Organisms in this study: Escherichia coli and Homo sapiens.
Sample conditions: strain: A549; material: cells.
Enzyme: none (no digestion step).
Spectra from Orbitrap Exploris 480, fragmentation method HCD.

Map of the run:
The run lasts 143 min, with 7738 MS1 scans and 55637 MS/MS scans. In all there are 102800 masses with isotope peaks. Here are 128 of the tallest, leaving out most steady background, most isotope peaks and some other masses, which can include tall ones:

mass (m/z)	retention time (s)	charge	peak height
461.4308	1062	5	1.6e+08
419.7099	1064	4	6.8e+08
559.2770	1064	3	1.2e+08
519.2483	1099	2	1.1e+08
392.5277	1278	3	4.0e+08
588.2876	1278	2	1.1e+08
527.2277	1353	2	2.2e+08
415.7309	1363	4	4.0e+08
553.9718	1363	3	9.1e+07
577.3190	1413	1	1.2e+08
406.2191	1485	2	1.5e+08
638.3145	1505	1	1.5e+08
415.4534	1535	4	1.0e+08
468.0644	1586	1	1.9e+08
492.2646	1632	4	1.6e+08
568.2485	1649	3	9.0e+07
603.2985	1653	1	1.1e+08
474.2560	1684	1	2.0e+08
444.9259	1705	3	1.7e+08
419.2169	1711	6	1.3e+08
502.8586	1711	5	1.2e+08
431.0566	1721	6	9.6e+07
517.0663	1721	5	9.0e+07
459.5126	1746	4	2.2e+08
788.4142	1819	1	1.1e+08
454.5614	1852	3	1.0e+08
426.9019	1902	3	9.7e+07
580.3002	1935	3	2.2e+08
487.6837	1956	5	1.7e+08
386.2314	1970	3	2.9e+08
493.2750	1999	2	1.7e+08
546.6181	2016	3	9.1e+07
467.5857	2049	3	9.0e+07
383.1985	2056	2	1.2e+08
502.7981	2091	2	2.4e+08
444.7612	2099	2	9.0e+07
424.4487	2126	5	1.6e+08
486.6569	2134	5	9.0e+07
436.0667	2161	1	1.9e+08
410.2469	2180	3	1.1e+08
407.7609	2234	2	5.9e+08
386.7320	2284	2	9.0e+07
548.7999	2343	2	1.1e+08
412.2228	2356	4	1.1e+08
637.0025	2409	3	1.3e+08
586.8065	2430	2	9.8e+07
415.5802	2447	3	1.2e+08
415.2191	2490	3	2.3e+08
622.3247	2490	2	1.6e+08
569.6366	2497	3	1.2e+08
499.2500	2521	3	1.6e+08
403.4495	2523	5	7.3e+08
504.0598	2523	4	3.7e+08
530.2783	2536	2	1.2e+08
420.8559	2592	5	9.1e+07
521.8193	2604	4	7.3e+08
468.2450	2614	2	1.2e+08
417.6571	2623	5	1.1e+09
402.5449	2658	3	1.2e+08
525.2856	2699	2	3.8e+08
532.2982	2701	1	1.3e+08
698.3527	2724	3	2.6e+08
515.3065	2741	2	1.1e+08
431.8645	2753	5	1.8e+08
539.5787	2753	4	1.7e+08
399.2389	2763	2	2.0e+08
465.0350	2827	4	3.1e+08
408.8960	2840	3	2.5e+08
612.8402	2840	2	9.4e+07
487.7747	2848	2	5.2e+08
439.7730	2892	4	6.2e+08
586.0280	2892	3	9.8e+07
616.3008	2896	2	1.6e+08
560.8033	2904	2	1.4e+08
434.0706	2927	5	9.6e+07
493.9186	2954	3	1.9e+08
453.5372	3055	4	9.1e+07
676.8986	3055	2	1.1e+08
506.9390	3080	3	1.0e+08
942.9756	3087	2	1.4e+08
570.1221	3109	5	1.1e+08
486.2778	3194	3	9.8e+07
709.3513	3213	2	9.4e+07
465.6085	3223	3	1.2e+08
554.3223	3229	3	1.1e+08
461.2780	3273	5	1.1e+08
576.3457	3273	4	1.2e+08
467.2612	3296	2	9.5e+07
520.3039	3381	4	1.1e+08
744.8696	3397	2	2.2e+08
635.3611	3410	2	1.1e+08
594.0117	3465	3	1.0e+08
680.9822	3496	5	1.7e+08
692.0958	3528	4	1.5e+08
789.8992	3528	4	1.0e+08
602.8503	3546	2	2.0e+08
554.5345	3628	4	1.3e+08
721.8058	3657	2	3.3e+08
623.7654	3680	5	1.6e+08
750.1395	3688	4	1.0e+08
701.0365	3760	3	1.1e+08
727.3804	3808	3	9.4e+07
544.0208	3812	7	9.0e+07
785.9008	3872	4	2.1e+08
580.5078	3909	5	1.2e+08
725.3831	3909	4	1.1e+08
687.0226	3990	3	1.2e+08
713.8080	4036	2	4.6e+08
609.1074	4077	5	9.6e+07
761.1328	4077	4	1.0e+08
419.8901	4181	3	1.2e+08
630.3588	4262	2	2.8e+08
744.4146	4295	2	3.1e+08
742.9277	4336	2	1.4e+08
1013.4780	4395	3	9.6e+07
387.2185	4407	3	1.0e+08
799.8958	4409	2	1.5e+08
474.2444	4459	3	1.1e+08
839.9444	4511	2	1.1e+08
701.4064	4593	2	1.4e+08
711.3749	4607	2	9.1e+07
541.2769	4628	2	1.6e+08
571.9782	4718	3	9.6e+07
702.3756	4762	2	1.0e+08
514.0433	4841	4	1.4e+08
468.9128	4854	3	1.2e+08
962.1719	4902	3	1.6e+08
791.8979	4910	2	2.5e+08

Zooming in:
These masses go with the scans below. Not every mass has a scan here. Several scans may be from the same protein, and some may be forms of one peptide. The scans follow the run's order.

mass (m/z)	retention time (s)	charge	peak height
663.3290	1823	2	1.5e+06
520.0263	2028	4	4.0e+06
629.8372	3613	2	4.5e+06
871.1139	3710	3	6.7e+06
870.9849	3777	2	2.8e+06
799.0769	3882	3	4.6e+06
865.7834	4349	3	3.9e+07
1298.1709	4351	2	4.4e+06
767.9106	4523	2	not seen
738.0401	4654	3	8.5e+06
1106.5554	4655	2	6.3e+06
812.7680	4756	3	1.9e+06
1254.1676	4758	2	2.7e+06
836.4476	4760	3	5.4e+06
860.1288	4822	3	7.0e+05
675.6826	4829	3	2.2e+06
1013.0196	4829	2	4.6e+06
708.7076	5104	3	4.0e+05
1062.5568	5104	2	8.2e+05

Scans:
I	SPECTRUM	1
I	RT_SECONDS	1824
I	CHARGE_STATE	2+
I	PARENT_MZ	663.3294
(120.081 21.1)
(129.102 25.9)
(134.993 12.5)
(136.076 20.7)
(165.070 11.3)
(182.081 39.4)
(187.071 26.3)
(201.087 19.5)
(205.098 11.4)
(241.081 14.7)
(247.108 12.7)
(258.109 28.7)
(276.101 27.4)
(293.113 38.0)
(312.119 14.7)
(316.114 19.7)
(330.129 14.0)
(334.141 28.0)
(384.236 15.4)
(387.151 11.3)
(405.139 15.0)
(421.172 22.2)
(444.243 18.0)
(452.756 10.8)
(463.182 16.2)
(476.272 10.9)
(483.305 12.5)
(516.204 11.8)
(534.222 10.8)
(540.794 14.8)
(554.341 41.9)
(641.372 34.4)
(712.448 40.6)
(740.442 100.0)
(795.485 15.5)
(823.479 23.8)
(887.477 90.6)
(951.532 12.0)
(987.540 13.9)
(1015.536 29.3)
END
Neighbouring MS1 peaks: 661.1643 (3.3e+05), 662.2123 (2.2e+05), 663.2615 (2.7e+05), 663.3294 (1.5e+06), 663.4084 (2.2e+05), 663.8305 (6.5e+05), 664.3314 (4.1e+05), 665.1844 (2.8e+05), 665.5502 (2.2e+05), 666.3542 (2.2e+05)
Matched peaks:
  182.081 y1+ +Y
  384.236 b3+ +VQR
  483.305 b4+ +V
  554.341 b5+ +A
  641.372 b6+ +S
  740.442 b7+ +V
  887.477 b8+ +M(ox)
  444.243 b8++
  1015.536 b9+ +Q
  293.113 y2-H2O+
  421.172 y3-H2O+
  823.479 b8-CH4SO+
  951.532 b9-CH4SO+
  712.448 a7+
  987.540 a9+
  258.109 int(QE)
  276.101 int(M(ox)Q)
  334.141 int(SVM(ox))
  136.076 imm. Y
Peptide: VQRVASVM(ox)QEY 0.99

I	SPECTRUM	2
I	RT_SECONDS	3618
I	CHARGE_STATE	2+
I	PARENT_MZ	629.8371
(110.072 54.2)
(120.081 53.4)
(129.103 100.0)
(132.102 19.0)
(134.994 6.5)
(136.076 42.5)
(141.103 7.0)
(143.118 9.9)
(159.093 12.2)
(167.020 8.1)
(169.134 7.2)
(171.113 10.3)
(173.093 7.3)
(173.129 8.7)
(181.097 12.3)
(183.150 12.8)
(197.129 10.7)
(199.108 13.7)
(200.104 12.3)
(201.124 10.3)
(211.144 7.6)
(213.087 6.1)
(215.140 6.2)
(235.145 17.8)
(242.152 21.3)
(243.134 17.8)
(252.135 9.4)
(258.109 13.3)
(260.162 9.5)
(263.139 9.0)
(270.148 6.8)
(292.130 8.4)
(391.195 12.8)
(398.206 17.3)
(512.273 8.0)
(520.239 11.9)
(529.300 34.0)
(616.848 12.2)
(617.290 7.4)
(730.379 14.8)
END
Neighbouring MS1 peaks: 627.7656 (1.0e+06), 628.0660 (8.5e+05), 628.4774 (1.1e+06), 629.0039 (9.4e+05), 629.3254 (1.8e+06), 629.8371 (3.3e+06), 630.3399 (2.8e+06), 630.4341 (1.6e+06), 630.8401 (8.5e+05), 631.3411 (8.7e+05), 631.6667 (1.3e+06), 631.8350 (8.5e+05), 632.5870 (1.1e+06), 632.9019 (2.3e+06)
Matched peaks:
  132.102 y1+ +L
  260.162 y2+ +Q
  529.300 y5+ +PTA
  263.139 b2+ +VY
  391.195 b3+ +Q
  520.239 b4+ +E
  617.290 b5+ +P
  730.379 b6+ +I
  242.152 y2-H2O+
  243.134 y2-NH3+
  512.273 y5-NH3+
  235.145 a2+
  252.135 int(PTA-H2O)
  270.148 int(PTA)
  398.206 int(PTAQ)
  136.076 imm. Y
Peptide: VYQEPIPTAQL 0.99

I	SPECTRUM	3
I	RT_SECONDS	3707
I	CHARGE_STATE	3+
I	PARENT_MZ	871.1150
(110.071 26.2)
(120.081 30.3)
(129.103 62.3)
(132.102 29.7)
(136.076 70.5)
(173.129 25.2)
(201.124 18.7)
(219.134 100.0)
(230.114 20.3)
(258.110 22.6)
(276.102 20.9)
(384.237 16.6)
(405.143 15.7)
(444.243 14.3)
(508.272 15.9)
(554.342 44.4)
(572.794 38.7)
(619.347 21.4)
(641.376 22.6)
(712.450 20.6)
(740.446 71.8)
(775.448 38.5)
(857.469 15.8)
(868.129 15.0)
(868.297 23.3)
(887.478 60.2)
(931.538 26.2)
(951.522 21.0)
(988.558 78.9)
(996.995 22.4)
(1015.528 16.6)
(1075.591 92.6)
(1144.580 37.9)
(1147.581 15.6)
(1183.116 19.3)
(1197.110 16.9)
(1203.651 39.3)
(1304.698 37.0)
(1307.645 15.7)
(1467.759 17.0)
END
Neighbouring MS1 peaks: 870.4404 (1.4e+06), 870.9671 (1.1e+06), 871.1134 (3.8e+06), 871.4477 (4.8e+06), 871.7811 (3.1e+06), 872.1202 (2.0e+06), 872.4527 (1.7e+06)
Against scan 1, this peptide measures about 1285.68 Da heavier. Shared peaks include that scan's b3+, b5+, b6+, b7+, b8+, b8++ and b9+. Shifted by that mass: that scan's y1+ to 1467.759 (y14+ here).
Matched peaks:
  132.102 y1+ +L
  219.134 y2+ +S
  619.347 y6+
  775.448 y7+ +R
  931.538 y9+ +GV
  988.558 y10+ +G
  1075.591 y11+ +S
  1203.651 y12+ +Q
  1304.698 y13+ +T
  1467.759 y14+ +Y
  384.237 b3+ +VQR
  554.342 b5+ +VA
  641.376 b6+ +S
  740.446 b7+ +V
  887.478 b8+ +M(ox)
  444.243 b8++
  1015.528 b9+ +Q
  508.272 b9++
  1144.580 b10+ +E
  572.794 b10++
  1307.645 b11+ +Y
  996.995 b18++
  1147.581 b21++ +PFG
  1197.110 b22++ +V
  201.124 y2-H2O+
  712.450 a7+
  230.114 int(TQ)
  258.110 int(QE)
  276.102 int(M(ox)Q)
  405.143 int(M(ox)QE)
  120.081 imm. F
  136.076 imm. Y
Peptide: VQRVASVM(ox)QEYTQSGGVRPFGVSL 0.99

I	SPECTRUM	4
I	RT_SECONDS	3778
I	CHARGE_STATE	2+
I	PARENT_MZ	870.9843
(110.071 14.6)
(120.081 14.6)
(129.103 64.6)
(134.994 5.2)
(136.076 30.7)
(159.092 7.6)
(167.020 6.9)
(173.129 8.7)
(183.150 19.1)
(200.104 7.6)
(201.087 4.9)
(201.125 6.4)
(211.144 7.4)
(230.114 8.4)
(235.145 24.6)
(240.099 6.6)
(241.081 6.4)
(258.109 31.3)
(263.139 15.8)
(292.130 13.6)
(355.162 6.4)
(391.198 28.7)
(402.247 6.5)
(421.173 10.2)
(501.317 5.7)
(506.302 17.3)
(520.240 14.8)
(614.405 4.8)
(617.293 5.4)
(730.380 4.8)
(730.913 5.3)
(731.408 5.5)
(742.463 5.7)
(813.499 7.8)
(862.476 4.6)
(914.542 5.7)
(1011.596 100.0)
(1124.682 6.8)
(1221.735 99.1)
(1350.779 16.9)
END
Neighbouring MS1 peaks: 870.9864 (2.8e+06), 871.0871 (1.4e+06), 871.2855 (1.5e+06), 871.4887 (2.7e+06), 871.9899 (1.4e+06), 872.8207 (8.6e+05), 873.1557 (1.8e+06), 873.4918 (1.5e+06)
Relative to scan 2, this peptide measures about 482.29 Da heavier. Recurring here: scan 2's b2+, b3+, b4+, b5+ and b6+. Moved by the same mass: scan 2's y1+ to 614.405 (y5+ here), y2+ to 742.463 (y6+ here), y5+ to 1011.596 (y9+ here).
Matched peaks:
  402.247 y3+ +QRV
  501.317 y4+ +V
  614.405 y5+ +L
  742.463 y6+ +Q
  813.499 y7+ +A
  914.542 y8+ +T
  1011.596 y9+ +P
  506.302 y9++
  1124.682 y10+ +I
  1221.735 y11+ +P
  1350.779 y12+ +E
  263.139 b2+ +VY
  391.198 b3+ +Q
  520.240 b4+ +E
  617.293 b5+ +P
  730.380 b6+ +I
  730.913 y13-H2O++
  731.408 y13-NH3++
  235.145 a2+
  862.476 p-NH3++
  183.150 int(PI-CO)
  200.104 int(AQ)
  211.144 int(PI)
  230.114 int(QE-CO)
  240.099 int(QE-H2O)
  258.109 int(QE)
  292.130 int(YQ)
  355.162 int(QEP)
  421.173 int(YQE)
  136.076 imm. Y
Peptide: VYQEPIPTAQLVQRV 0.99

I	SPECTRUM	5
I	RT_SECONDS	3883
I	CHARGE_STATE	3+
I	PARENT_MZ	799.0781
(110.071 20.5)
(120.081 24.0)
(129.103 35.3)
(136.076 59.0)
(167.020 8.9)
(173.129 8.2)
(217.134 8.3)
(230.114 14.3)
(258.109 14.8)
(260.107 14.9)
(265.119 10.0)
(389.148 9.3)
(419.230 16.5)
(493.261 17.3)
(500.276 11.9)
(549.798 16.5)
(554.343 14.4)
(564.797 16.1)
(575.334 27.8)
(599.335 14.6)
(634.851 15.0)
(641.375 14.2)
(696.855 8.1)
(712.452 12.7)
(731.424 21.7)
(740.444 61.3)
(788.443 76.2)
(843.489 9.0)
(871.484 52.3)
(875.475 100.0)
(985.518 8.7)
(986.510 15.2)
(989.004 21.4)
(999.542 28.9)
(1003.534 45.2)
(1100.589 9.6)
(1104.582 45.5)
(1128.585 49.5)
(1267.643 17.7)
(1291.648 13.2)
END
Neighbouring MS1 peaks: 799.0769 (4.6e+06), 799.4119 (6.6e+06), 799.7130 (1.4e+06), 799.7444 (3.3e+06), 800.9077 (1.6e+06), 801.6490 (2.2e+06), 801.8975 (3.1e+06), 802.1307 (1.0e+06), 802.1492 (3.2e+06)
Against scan 3, this peptide measures about 216.11 Da lighter. Shared peaks include scan 3's b5+, b6+ and b7+.
Matched peaks:
  419.230 y4+
  575.334 y5+ +R
  731.424 y7+ +GV
  788.443 y8+ +G
  875.475 y9+ +S
  1003.534 y10+ +Q
  1104.582 y11+ +T
  1267.643 y12+ +Y
  554.343 b5+
  641.375 b6+ +S
  740.444 b7+ +V
  871.484 b8+ +M
  999.542 b9+ +Q
  500.276 b9++
  1128.585 b10+ +E
  564.797 b10++
  1291.648 b11+ +Y
  696.855 b12++ +T
  989.004 b18++
  985.518 y10-H2O+
  986.510 y10-NH3+
  493.261 y10-H2O++
  712.452 a7+
  843.489 a8+
  1100.589 a10+
  230.114 int(TQ)
  258.109 int(QE)
  260.107 int(MQ)
  265.119 int(YT)
  389.148 int(MQE)
  120.081 imm. F
  136.076 imm. Y
Peptide: VQRVASVMQEYTQSGGVRPFGV 0.99

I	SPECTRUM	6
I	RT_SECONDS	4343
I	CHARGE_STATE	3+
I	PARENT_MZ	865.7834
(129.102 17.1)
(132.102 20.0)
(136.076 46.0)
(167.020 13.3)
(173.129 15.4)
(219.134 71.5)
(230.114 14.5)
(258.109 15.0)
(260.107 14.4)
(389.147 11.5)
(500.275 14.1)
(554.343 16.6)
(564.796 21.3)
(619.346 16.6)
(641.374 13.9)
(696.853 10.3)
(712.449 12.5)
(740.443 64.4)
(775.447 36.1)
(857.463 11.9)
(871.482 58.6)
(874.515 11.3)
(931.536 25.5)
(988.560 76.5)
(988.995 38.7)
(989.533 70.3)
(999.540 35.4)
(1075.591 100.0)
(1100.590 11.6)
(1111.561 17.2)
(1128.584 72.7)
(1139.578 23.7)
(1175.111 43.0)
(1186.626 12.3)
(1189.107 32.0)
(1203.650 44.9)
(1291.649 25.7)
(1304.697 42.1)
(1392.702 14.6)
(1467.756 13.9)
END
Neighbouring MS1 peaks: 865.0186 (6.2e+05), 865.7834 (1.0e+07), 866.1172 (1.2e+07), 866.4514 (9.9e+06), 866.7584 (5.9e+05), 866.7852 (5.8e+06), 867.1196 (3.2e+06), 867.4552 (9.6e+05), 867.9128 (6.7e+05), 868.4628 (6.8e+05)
Compared with scan 3, this peptide measures about 15.99 Da lighter. Recurring here: scan 3's y6+, y7+, y9+, y10+, y11+, y12+, y13+ and y14+. Shifted by that mass, divided by the ion's charge: that scan's b8+ to 871.482, b9+ to 999.540, b9++ to 500.275, b10+ to 1128.584, b10++ to 564.796.
Matched peaks:
  132.102 y1+ +L
  219.134 y2+ +S
  619.346 y6+
  775.447 y7+ +R
  874.515 y8+ +V
  931.536 y9+ +G
  988.560 y10+ +G
  1075.591 y11+ +S
  1203.650 y12+ +Q
  1304.697 y13+ +T
  1467.756 y14+ +Y
  554.343 b5+
  641.374 b6+ +S
  740.443 b7+ +V
  871.482 b8+ +M
  999.540 b9+ +Q
  500.275 b9++
  1128.584 b10+ +E
  564.796 b10++
  1291.649 b11+ +Y
  1392.702 b12+ +T
  696.853 b12++
  988.995 b18++
  1139.578 b21++ +PFG
  1189.107 b22++ +V
  1186.626 y12-NH3+
  1111.561 b10-NH3+
  712.449 a7+
  1100.590 a10+
  230.114 int(TQ)
  258.109 int(QE)
  260.107 int(MQ)
  389.147 int(MQE)
  136.076 imm. Y
Peptide: VQRVASVMQEYTQSGGVRPFGVSL 0.99

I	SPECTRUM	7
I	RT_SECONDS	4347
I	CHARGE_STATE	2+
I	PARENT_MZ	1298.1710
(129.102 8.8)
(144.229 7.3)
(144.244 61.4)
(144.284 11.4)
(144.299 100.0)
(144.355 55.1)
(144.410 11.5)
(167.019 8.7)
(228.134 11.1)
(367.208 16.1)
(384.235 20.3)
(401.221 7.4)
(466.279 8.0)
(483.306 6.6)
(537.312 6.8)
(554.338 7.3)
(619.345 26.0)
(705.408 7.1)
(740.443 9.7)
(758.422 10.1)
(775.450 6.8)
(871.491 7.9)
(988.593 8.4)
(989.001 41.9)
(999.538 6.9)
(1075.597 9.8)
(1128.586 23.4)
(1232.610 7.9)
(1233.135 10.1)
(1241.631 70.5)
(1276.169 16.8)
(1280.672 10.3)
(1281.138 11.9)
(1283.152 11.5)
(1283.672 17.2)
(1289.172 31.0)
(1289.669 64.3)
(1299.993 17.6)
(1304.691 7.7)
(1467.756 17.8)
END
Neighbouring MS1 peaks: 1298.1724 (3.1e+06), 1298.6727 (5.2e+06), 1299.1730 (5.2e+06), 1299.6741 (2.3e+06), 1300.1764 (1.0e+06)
Same neutral mass as scan 6, in a different charge state and at about the same time. Recurring here: scan 6's b9+, b10+, b18++, y6+, y7+, y11+, y13+ and y14+.
Matched peaks:
  619.345 y6+
  775.450 y7+ +R
  1075.597 y11+
  1304.691 y13+ +TQ
  1467.756 y14+ +Y
  228.134 b2+ +VQ
  384.235 b3+ +R
  483.306 b4+ +V
  554.338 b5+ +A
  740.443 b7+ +SV
  871.491 b8+ +M
  999.538 b9+ +Q
  1128.586 b10+ +E
  989.001 b18++
  1232.610 b23++
  758.422 y7-NH3+
  367.208 b3-NH3+
  466.279 b4-NH3+
  537.312 b5-NH3+
  1289.172 p-H2O++
  1289.669 p-NH3++
  401.221 int(PFGV)
Peptide: VQRVASVMQEYTQSGGVRPFGVSL 0.99

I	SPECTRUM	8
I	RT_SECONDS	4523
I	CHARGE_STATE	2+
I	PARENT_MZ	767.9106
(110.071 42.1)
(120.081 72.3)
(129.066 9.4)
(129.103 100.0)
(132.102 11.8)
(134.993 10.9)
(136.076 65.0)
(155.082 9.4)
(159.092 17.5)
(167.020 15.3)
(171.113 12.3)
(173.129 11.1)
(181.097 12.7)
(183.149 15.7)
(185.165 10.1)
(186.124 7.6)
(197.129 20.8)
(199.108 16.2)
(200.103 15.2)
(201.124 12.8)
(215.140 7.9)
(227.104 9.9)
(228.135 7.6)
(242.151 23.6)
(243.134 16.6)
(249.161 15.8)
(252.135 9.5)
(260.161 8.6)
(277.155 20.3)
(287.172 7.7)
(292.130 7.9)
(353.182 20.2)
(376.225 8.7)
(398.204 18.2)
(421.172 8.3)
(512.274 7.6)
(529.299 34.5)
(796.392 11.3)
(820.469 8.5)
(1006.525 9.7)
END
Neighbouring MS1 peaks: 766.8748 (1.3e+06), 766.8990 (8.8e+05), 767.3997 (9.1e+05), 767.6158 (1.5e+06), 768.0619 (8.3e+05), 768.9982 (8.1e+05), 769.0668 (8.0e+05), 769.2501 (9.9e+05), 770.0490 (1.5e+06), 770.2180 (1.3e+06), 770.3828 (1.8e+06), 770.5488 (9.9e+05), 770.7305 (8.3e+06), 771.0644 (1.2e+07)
Against scan 2, the neutral mass is about 276.15 Da heavier. Shared peaks include that scan's y1+, y2+ and y5+. Shifted by that mass: scan 2's b4+ to 796.392 (b6+ here), b6+ to 1006.525 (b8+ here).
Matched peaks:
  132.102 y1+ +L
  260.161 y2+ +Q
  529.299 y5+ +PTA
  277.155 b2+ +YL
  376.225 b3+ +V
  796.392 b6+ +YQE
  1006.525 b8+ +PI
  242.151 y2-H2O+
  243.134 y2-NH3+
  512.274 y5-NH3+
  249.161 a2+
  398.204 int(PTAQ)
  421.172 int(YQE)
  136.076 imm. Y
Peptide: YLVYQEPIPTAQL 0.99

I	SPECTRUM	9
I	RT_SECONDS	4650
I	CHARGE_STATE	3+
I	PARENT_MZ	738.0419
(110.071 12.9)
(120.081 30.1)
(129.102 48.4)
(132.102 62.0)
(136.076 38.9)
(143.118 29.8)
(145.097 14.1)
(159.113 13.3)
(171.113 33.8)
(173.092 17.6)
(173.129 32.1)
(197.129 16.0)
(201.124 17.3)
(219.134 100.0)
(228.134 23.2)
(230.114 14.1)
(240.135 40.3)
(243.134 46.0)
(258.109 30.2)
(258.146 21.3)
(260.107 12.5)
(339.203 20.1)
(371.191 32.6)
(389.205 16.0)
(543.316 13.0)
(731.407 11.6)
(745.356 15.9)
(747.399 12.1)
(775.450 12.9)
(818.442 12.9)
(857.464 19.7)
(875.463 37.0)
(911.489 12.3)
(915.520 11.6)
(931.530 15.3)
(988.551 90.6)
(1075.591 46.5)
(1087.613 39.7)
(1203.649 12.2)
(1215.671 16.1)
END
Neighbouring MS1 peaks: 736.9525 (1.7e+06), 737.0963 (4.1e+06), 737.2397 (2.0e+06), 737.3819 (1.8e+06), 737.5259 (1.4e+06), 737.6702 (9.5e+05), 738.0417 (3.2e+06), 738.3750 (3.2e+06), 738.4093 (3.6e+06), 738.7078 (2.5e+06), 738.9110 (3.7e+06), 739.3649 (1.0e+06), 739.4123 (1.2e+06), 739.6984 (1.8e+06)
Against scan 7, the neutral mass is about 383.22 Da lighter. Recurring here: scan 7's y7+ and y11+. Moved by the same mass: scan 7's b5+ to 171.113 (b2+ here), b10+ to 745.356 (b7+ here).
Matched peaks:
  132.102 y1+ +L
  219.134 y2+ +S
  775.450 y7+
  931.530 y9+ +GV
  988.551 y10+ +G
  1075.591 y11+ +S
  1203.649 y12+ +Q
  171.113 b2+ +VA
  258.146 b3+ +S
  745.356 b7+
  201.124 y2-H2O+
  240.135 b3-H2O+
  339.203 b4-H2O+
  143.118 a2+
  230.114 int(TQ)
  258.109 int(QE)
  260.107 int(MQ)
  120.081 imm. F
  136.076 imm. Y
Peptide: VASVMQEYTQSGGVRPFGVSL 0.99

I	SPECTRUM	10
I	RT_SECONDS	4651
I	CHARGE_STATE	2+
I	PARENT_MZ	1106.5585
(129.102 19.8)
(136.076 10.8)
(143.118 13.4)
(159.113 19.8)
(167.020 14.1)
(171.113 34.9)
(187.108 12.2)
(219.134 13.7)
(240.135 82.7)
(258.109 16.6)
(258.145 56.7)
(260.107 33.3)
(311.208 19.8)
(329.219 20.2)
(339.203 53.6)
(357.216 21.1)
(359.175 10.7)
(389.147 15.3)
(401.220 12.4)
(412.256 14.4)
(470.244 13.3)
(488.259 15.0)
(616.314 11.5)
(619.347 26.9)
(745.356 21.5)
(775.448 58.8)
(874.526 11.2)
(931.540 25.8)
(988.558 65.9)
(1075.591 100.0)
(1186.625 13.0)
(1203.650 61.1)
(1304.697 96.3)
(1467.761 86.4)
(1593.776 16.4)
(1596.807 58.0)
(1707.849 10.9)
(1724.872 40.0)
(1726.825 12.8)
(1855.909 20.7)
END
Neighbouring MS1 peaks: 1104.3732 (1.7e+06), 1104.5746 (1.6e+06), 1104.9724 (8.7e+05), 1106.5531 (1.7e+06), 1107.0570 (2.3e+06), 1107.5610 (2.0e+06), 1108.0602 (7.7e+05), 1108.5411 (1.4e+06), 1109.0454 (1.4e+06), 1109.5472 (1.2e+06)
Same neutral mass as scan 9, in a different charge state and at about the same time. Shared peaks include that scan's b3+, b7+, y2+, y7+, y9+, y10+, y11+ and y12+.
Matched peaks:
  219.134 y2+ +SL
  619.347 y6+
  775.448 y7+ +R
  874.526 y8+ +V
  931.540 y9+ +G
  988.558 y10+ +G
  1075.591 y11+ +S
  1203.650 y12+ +Q
  1304.697 y13+ +T
  1467.761 y14+ +Y
  1596.807 y15+ +E
  1724.872 y16+ +Q
  1855.909 y17+ +M
  171.113 b2+ +VA
  258.145 b3+ +S
  357.216 b4+ +V
  488.259 b5+ +M
  616.314 b6+ +Q
  745.356 b7+ +E
  1593.776 b15+
  1186.625 y12-NH3+
  1707.849 y16-NH3+
  240.135 b3-H2O+
  339.203 b4-H2O+
  470.244 b5-H2O+
  143.118 a2+
  329.219 a4+
  159.113 int(SV-CO)
  187.108 int(SV)
  258.109 int(QE)
  260.107 int(MQ)
  359.175 int(VMQ)
  389.147 int(MQE)
  401.220 int(PFGV)
  136.076 imm. Y
Peptide: VASVMQEYTQSGGVRPFGVSL 0.99

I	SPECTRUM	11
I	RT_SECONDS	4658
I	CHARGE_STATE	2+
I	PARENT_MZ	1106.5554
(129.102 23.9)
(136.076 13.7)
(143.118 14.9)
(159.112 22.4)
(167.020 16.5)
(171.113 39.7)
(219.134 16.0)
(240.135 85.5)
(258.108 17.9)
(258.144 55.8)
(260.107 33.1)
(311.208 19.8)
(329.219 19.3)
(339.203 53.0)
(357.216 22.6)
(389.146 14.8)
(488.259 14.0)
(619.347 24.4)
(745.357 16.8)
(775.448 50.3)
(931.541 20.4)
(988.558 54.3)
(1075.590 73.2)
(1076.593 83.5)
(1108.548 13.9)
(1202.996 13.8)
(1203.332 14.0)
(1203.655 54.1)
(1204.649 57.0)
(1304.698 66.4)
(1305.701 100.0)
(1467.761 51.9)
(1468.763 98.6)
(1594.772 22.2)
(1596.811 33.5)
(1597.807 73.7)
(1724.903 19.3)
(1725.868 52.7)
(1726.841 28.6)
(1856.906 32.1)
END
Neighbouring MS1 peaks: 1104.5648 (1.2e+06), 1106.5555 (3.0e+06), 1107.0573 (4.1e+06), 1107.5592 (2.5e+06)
The same precursor as scan 10 and at about the same time. Shared peaks include that scan's y7+, y9+, y10+, y11+, y12+, y13+, y14+ and y15+.
Matched peaks:
  219.134 y2+ +SL
  619.347 y6+
  775.448 y7+ +R
  931.541 y9+ +GV
  988.558 y10+ +G
  1075.590 y11+ +S
  1203.655 y12+ +Q
  1304.698 y13+ +T
  1467.761 y14+ +Y
  1596.811 y15+ +E
  171.113 b2+ +VA
  258.144 b3+ +S
  357.216 b4+ +V
  488.259 b5+ +M
  745.357 b7+ +QE
  240.135 b3-H2O+
  339.203 b4-H2O+
  143.118 a2+
  329.219 a4+
  258.108 int(QE)
  260.107 int(MQ)
  136.076 imm. Y
  1076.593 y11+ iso1
  1204.649 y12+ iso1
  1305.701 y13+ iso1
Peptide: VASVMQEYTQSGGVRPFGVSL 0.99

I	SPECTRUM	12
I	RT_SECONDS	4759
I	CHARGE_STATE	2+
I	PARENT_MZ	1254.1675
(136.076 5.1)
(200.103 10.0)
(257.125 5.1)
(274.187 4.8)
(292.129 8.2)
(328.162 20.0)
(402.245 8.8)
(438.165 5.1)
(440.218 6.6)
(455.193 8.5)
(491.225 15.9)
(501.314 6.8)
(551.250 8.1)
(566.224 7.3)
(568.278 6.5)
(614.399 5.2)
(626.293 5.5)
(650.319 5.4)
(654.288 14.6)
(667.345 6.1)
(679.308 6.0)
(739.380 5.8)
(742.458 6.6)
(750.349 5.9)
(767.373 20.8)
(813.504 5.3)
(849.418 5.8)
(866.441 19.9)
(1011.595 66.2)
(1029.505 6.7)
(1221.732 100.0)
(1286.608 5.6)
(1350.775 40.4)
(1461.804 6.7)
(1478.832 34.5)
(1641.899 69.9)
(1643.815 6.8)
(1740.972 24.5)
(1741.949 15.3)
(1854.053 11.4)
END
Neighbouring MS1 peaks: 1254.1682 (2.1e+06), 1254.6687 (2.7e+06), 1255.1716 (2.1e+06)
Against scan 4, this peptide measures about 766.37 Da heavier. Recurring here: scan 4's y3+, y4+, y5+, y6+, y9+, y11+ and y12+. Moved by the same mass: that scan's b2+ to 1029.505 (b8+ here), b4+ to 1286.608 (b10+ here).
Matched peaks:
  274.187 y2+ +RV
  402.245 y3+ +Q
  501.314 y4+ +V
  614.399 y5+ +L
  742.458 y6+ +Q
  1011.595 y9+ +PTA
  1221.732 y11+ +PI
  1350.775 y12+ +E
  1478.832 y13+ +Q
  1641.899 y14+ +Y
  1740.972 y15+ +V
  1854.053 y16+ +L
  200.103 b2+ +AQ
  328.162 b3+ +Q
  491.225 b4+ +Y
  654.288 b5+ +Y
  767.373 b6+ +L
  866.441 b7+ +V
  1029.505 b8+ +Y
  1286.608 b10+ +QE
  1461.804 y13-NH3+
  750.349 b6-NH3+
  849.418 b7-NH3+
  626.293 a5+
  739.380 a6+
  257.125 int(QQ)
  292.129 int(QY)
  440.218 int(YYL)
  455.193 int(QYY)
  568.278 int(QYYL)
  136.076 imm. Y
Peptide: AQQYYLVYQEPIPTAQLVQRV 0.99

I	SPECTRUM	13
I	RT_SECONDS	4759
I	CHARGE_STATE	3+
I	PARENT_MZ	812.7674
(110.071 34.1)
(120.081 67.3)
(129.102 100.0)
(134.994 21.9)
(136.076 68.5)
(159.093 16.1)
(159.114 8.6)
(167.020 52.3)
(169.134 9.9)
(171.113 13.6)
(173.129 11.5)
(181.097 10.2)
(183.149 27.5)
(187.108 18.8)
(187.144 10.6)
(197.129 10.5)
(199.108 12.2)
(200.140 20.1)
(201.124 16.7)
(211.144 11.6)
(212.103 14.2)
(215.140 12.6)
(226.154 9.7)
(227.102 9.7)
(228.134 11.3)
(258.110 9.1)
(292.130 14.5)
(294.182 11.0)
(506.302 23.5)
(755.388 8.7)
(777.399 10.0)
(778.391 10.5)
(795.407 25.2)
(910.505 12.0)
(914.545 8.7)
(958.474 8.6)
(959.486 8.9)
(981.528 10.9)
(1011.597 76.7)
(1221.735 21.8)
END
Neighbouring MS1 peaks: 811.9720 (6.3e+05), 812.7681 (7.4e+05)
Relative to scan 12, this peptide measures about 71.04 Da lighter. The peaks in common include that scan's y9+ and y11+. Moved by the same mass: that scan's b7+ to 795.407 (b6+ here), b8+ to 958.474 (b7+ here).
Matched peaks:
  914.545 y8+
  1011.597 y9+ +P
  506.302 y9++
  1221.735 y11+ +PI
  795.407 b6+
  958.474 b7+ +Y
  777.399 b6-H2O+
  136.076 imm. Y
Peptide: QQYYLVYQEPIPTAQLVQRV 0.90

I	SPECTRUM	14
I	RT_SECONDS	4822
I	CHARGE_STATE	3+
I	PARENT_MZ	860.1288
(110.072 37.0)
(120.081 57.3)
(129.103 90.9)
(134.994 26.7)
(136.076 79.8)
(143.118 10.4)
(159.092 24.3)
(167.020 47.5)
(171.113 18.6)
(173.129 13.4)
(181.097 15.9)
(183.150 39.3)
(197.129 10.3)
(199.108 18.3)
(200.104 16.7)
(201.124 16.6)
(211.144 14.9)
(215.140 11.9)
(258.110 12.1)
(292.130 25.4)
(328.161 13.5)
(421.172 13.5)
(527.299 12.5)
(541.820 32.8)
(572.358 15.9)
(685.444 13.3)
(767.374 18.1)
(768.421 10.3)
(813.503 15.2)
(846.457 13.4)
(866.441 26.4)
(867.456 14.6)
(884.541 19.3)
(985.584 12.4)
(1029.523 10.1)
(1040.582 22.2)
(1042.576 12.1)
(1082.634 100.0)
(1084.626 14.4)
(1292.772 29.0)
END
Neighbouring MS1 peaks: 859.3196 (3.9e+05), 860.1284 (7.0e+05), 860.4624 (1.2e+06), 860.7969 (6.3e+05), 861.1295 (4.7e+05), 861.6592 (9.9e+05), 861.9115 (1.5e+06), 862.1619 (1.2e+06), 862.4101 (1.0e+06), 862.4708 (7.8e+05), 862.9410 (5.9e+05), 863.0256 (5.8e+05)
Compared with scan 12, the neutral mass is about 71.04 Da heavier. The peaks in common include scan 12's b2+, b3+, b6+, b7+ and b8+. Shifted by that mass: scan 12's y4+ to 572.358 (y5+ here), y5+ to 685.444 (y6+ here), y6+ to 813.503 (y7+ here), y9+ to 1082.634 (y10+ here), y11+ to 1292.772 (y12+ here).
Matched peaks:
  572.358 y5+
  685.444 y6+ +L
  813.503 y7+ +Q
  884.541 y8+ +A
  985.584 y9+ +T
  1082.634 y10+ +P
  541.820 y10++
  1292.772 y12+ +PI
  200.104 b2+ +AQ
  328.161 b3+ +Q
  767.374 b6+ +YYL
  866.441 b7+ +V
  1029.523 b8+ +Y
  171.113 y2-H2O+
  181.097 int(PT-H2O)
  183.150 int(PI-CO)
  199.108 int(PT)
  211.144 int(PI)
  258.110 int(QE)
  292.130 int(QY)
  421.172 int(YQE)
  136.076 imm. Y
Peptide: AQQYYLVYQEPIPTAQLVQRVA 0.99

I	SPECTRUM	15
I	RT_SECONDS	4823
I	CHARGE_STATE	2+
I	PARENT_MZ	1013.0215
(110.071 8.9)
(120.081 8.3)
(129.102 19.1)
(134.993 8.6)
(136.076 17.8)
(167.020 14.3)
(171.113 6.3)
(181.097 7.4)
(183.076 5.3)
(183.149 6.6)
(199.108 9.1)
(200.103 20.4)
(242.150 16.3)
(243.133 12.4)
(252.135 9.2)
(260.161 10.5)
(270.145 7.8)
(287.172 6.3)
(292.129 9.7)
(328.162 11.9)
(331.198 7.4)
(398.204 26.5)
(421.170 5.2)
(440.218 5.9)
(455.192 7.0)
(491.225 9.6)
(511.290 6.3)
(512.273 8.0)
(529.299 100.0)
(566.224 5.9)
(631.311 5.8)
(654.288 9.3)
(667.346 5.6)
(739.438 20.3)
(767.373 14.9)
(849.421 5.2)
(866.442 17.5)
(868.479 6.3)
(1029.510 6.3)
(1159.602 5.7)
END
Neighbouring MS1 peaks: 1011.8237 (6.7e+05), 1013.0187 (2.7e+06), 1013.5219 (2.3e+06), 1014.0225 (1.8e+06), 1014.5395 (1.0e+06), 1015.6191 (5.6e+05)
Relative to scan 12, this peptide measures about 482.29 Da lighter. Recurring here: that scan's b2+, b3+, b4+, b5+, b6+, b7+ and b8+. Shifted by that mass: scan 12's y6+ to 260.161 (y2+ here), y9+ to 529.299 (y5+ here), y11+ to 739.438 (y7+ here), y12+ to 868.479 (y8+ here), y14+ to 1159.602 (y10+ here).
Matched peaks:
  260.161 y2+ +QL
  331.198 y3+ +A
  529.299 y5+ +PT
  739.438 y7+ +PI
  868.479 y8+ +E
  1159.602 y10+ +YQ
  200.103 b2+ +AQ
  328.162 b3+ +Q
  491.225 b4+ +Y
  654.288 b5+ +Y
  767.373 b6+ +L
  866.442 b7+ +V
  1029.510 b8+ +Y
  242.150 y2-H2O+
  243.133 y2-NH3+
  511.290 y5-H2O+
  512.273 y5-NH3+
  183.076 b2-NH3+
  849.421 b7-NH3+
  171.113 int(PT-CO)
  181.097 int(PT-H2O)
  199.108 int(PT)
  252.135 int(PTA-H2O)
  270.145 int(PTA)
  292.129 int(QY)
  398.204 int(PTAQ)
  421.170 int(YQE)
  440.218 int(YYL)
  455.192 int(QYY)
  136.076 imm. Y
Peptide: AQQYYLVYQEPIPTAQL 0.99

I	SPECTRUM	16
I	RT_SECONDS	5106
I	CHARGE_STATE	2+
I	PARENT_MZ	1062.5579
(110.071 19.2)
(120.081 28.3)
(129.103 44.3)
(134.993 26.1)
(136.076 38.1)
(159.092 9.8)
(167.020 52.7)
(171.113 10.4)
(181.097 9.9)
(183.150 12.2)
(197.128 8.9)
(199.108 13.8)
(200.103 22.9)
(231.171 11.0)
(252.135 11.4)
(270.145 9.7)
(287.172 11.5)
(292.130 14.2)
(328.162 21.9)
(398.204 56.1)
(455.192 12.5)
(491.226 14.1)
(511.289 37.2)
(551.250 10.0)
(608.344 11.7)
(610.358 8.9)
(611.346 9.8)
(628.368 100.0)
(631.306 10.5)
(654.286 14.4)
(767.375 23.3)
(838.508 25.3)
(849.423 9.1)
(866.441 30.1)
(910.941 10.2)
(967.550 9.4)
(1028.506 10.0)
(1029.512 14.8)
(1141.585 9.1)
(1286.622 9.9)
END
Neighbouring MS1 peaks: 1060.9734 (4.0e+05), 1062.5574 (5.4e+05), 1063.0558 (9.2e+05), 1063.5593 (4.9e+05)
Relative to scan 15, the neutral mass is about 99.07 Da heavier. Recurring here: that scan's b2+, b3+, b4+, b5+, b6+, b7+ and b8+. Shifted by that mass: that scan's y5+ to 628.368 (y6+ here), y7+ to 838.508 (y8+ here), y8+ to 967.550 (y9+ here).
Matched peaks:
  231.171 y2+ +LV
  628.368 y6+
  838.508 y8+ +PI
  967.550 y9+ +E
  200.103 b2+ +AQ
  328.162 b3+ +Q
  491.226 b4+ +Y
  654.286 b5+ +Y
  767.375 b6+ +L
  866.441 b7+ +V
  1029.512 b8+ +Y
  1286.622 b10+ +QE
  610.358 y6-H2O+
  611.346 y6-NH3+
  849.423 b7-NH3+
  171.113 int(PT-CO)
  181.097 int(PT-H2O)
  199.108 int(PT)
  252.135 int(PTA-H2O)
  270.145 int(PTA)
  292.130 int(QY)
  398.204 int(PTAQ)
  455.192 int(QYY)
  511.289 int(PTAQL)
  608.344 int(PIPTAQ)
  136.076 imm. Y
Peptide: AQQYYLVYQEPIPTAQLV 0.99

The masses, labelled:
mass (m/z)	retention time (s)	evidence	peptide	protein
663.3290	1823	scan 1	VQRVASVM(ox)QEY	PSMA2
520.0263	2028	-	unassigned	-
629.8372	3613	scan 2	VYQEPIPTAQL	PSMA2
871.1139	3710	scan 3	VQRVASVM(ox)QEYTQSGGVRPFGVSL	PSMA2
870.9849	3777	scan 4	VYQEPIPTAQLVQRV	PSMA2
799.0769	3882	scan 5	VQRVASVMQEYTQSGGVRPFGV	PSMA2
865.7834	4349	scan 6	VQRVASVMQEYTQSGGVRPFGVSL	PSMA2
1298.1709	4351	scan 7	VQRVASVMQEYTQSGGVRPFGVSL	PSMA2
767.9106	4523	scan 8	YLVYQEPIPTAQL	PSMA2
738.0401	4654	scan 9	VASVMQEYTQSGGVRPFGVSL	PSMA2
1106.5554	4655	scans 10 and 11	VASVMQEYTQSGGVRPFGVSL	PSMA2
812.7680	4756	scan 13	QQYYLVYQEPIPTAQLVQRV	PSMA2
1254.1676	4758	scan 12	AQQYYLVYQEPIPTAQLVQRV	PSMA2
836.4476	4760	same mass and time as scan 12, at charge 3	AQQYYLVYQEPIPTAQLVQRV	PSMA2
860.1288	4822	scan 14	AQQYYLVYQEPIPTAQLVQRVA	PSMA2
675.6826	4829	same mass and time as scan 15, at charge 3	AQQYYLVYQEPIPTAQL	PSMA2
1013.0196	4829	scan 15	AQQYYLVYQEPIPTAQL	PSMA2
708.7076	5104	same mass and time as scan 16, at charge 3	AQQYYLVYQEPIPTAQLV	PSMA2
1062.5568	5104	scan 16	AQQYYLVYQEPIPTAQLV	PSMA2

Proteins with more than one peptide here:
- Scans 1, 2, 3, 4, 5, 6, 7, 8, 9, 10, 11, 12, 13, 14, 15 and 16: 12 peptides of Proteasome subunit alpha type-2 (PSMA2, P25787). These scans cover residues 94-134 of its 234 residues.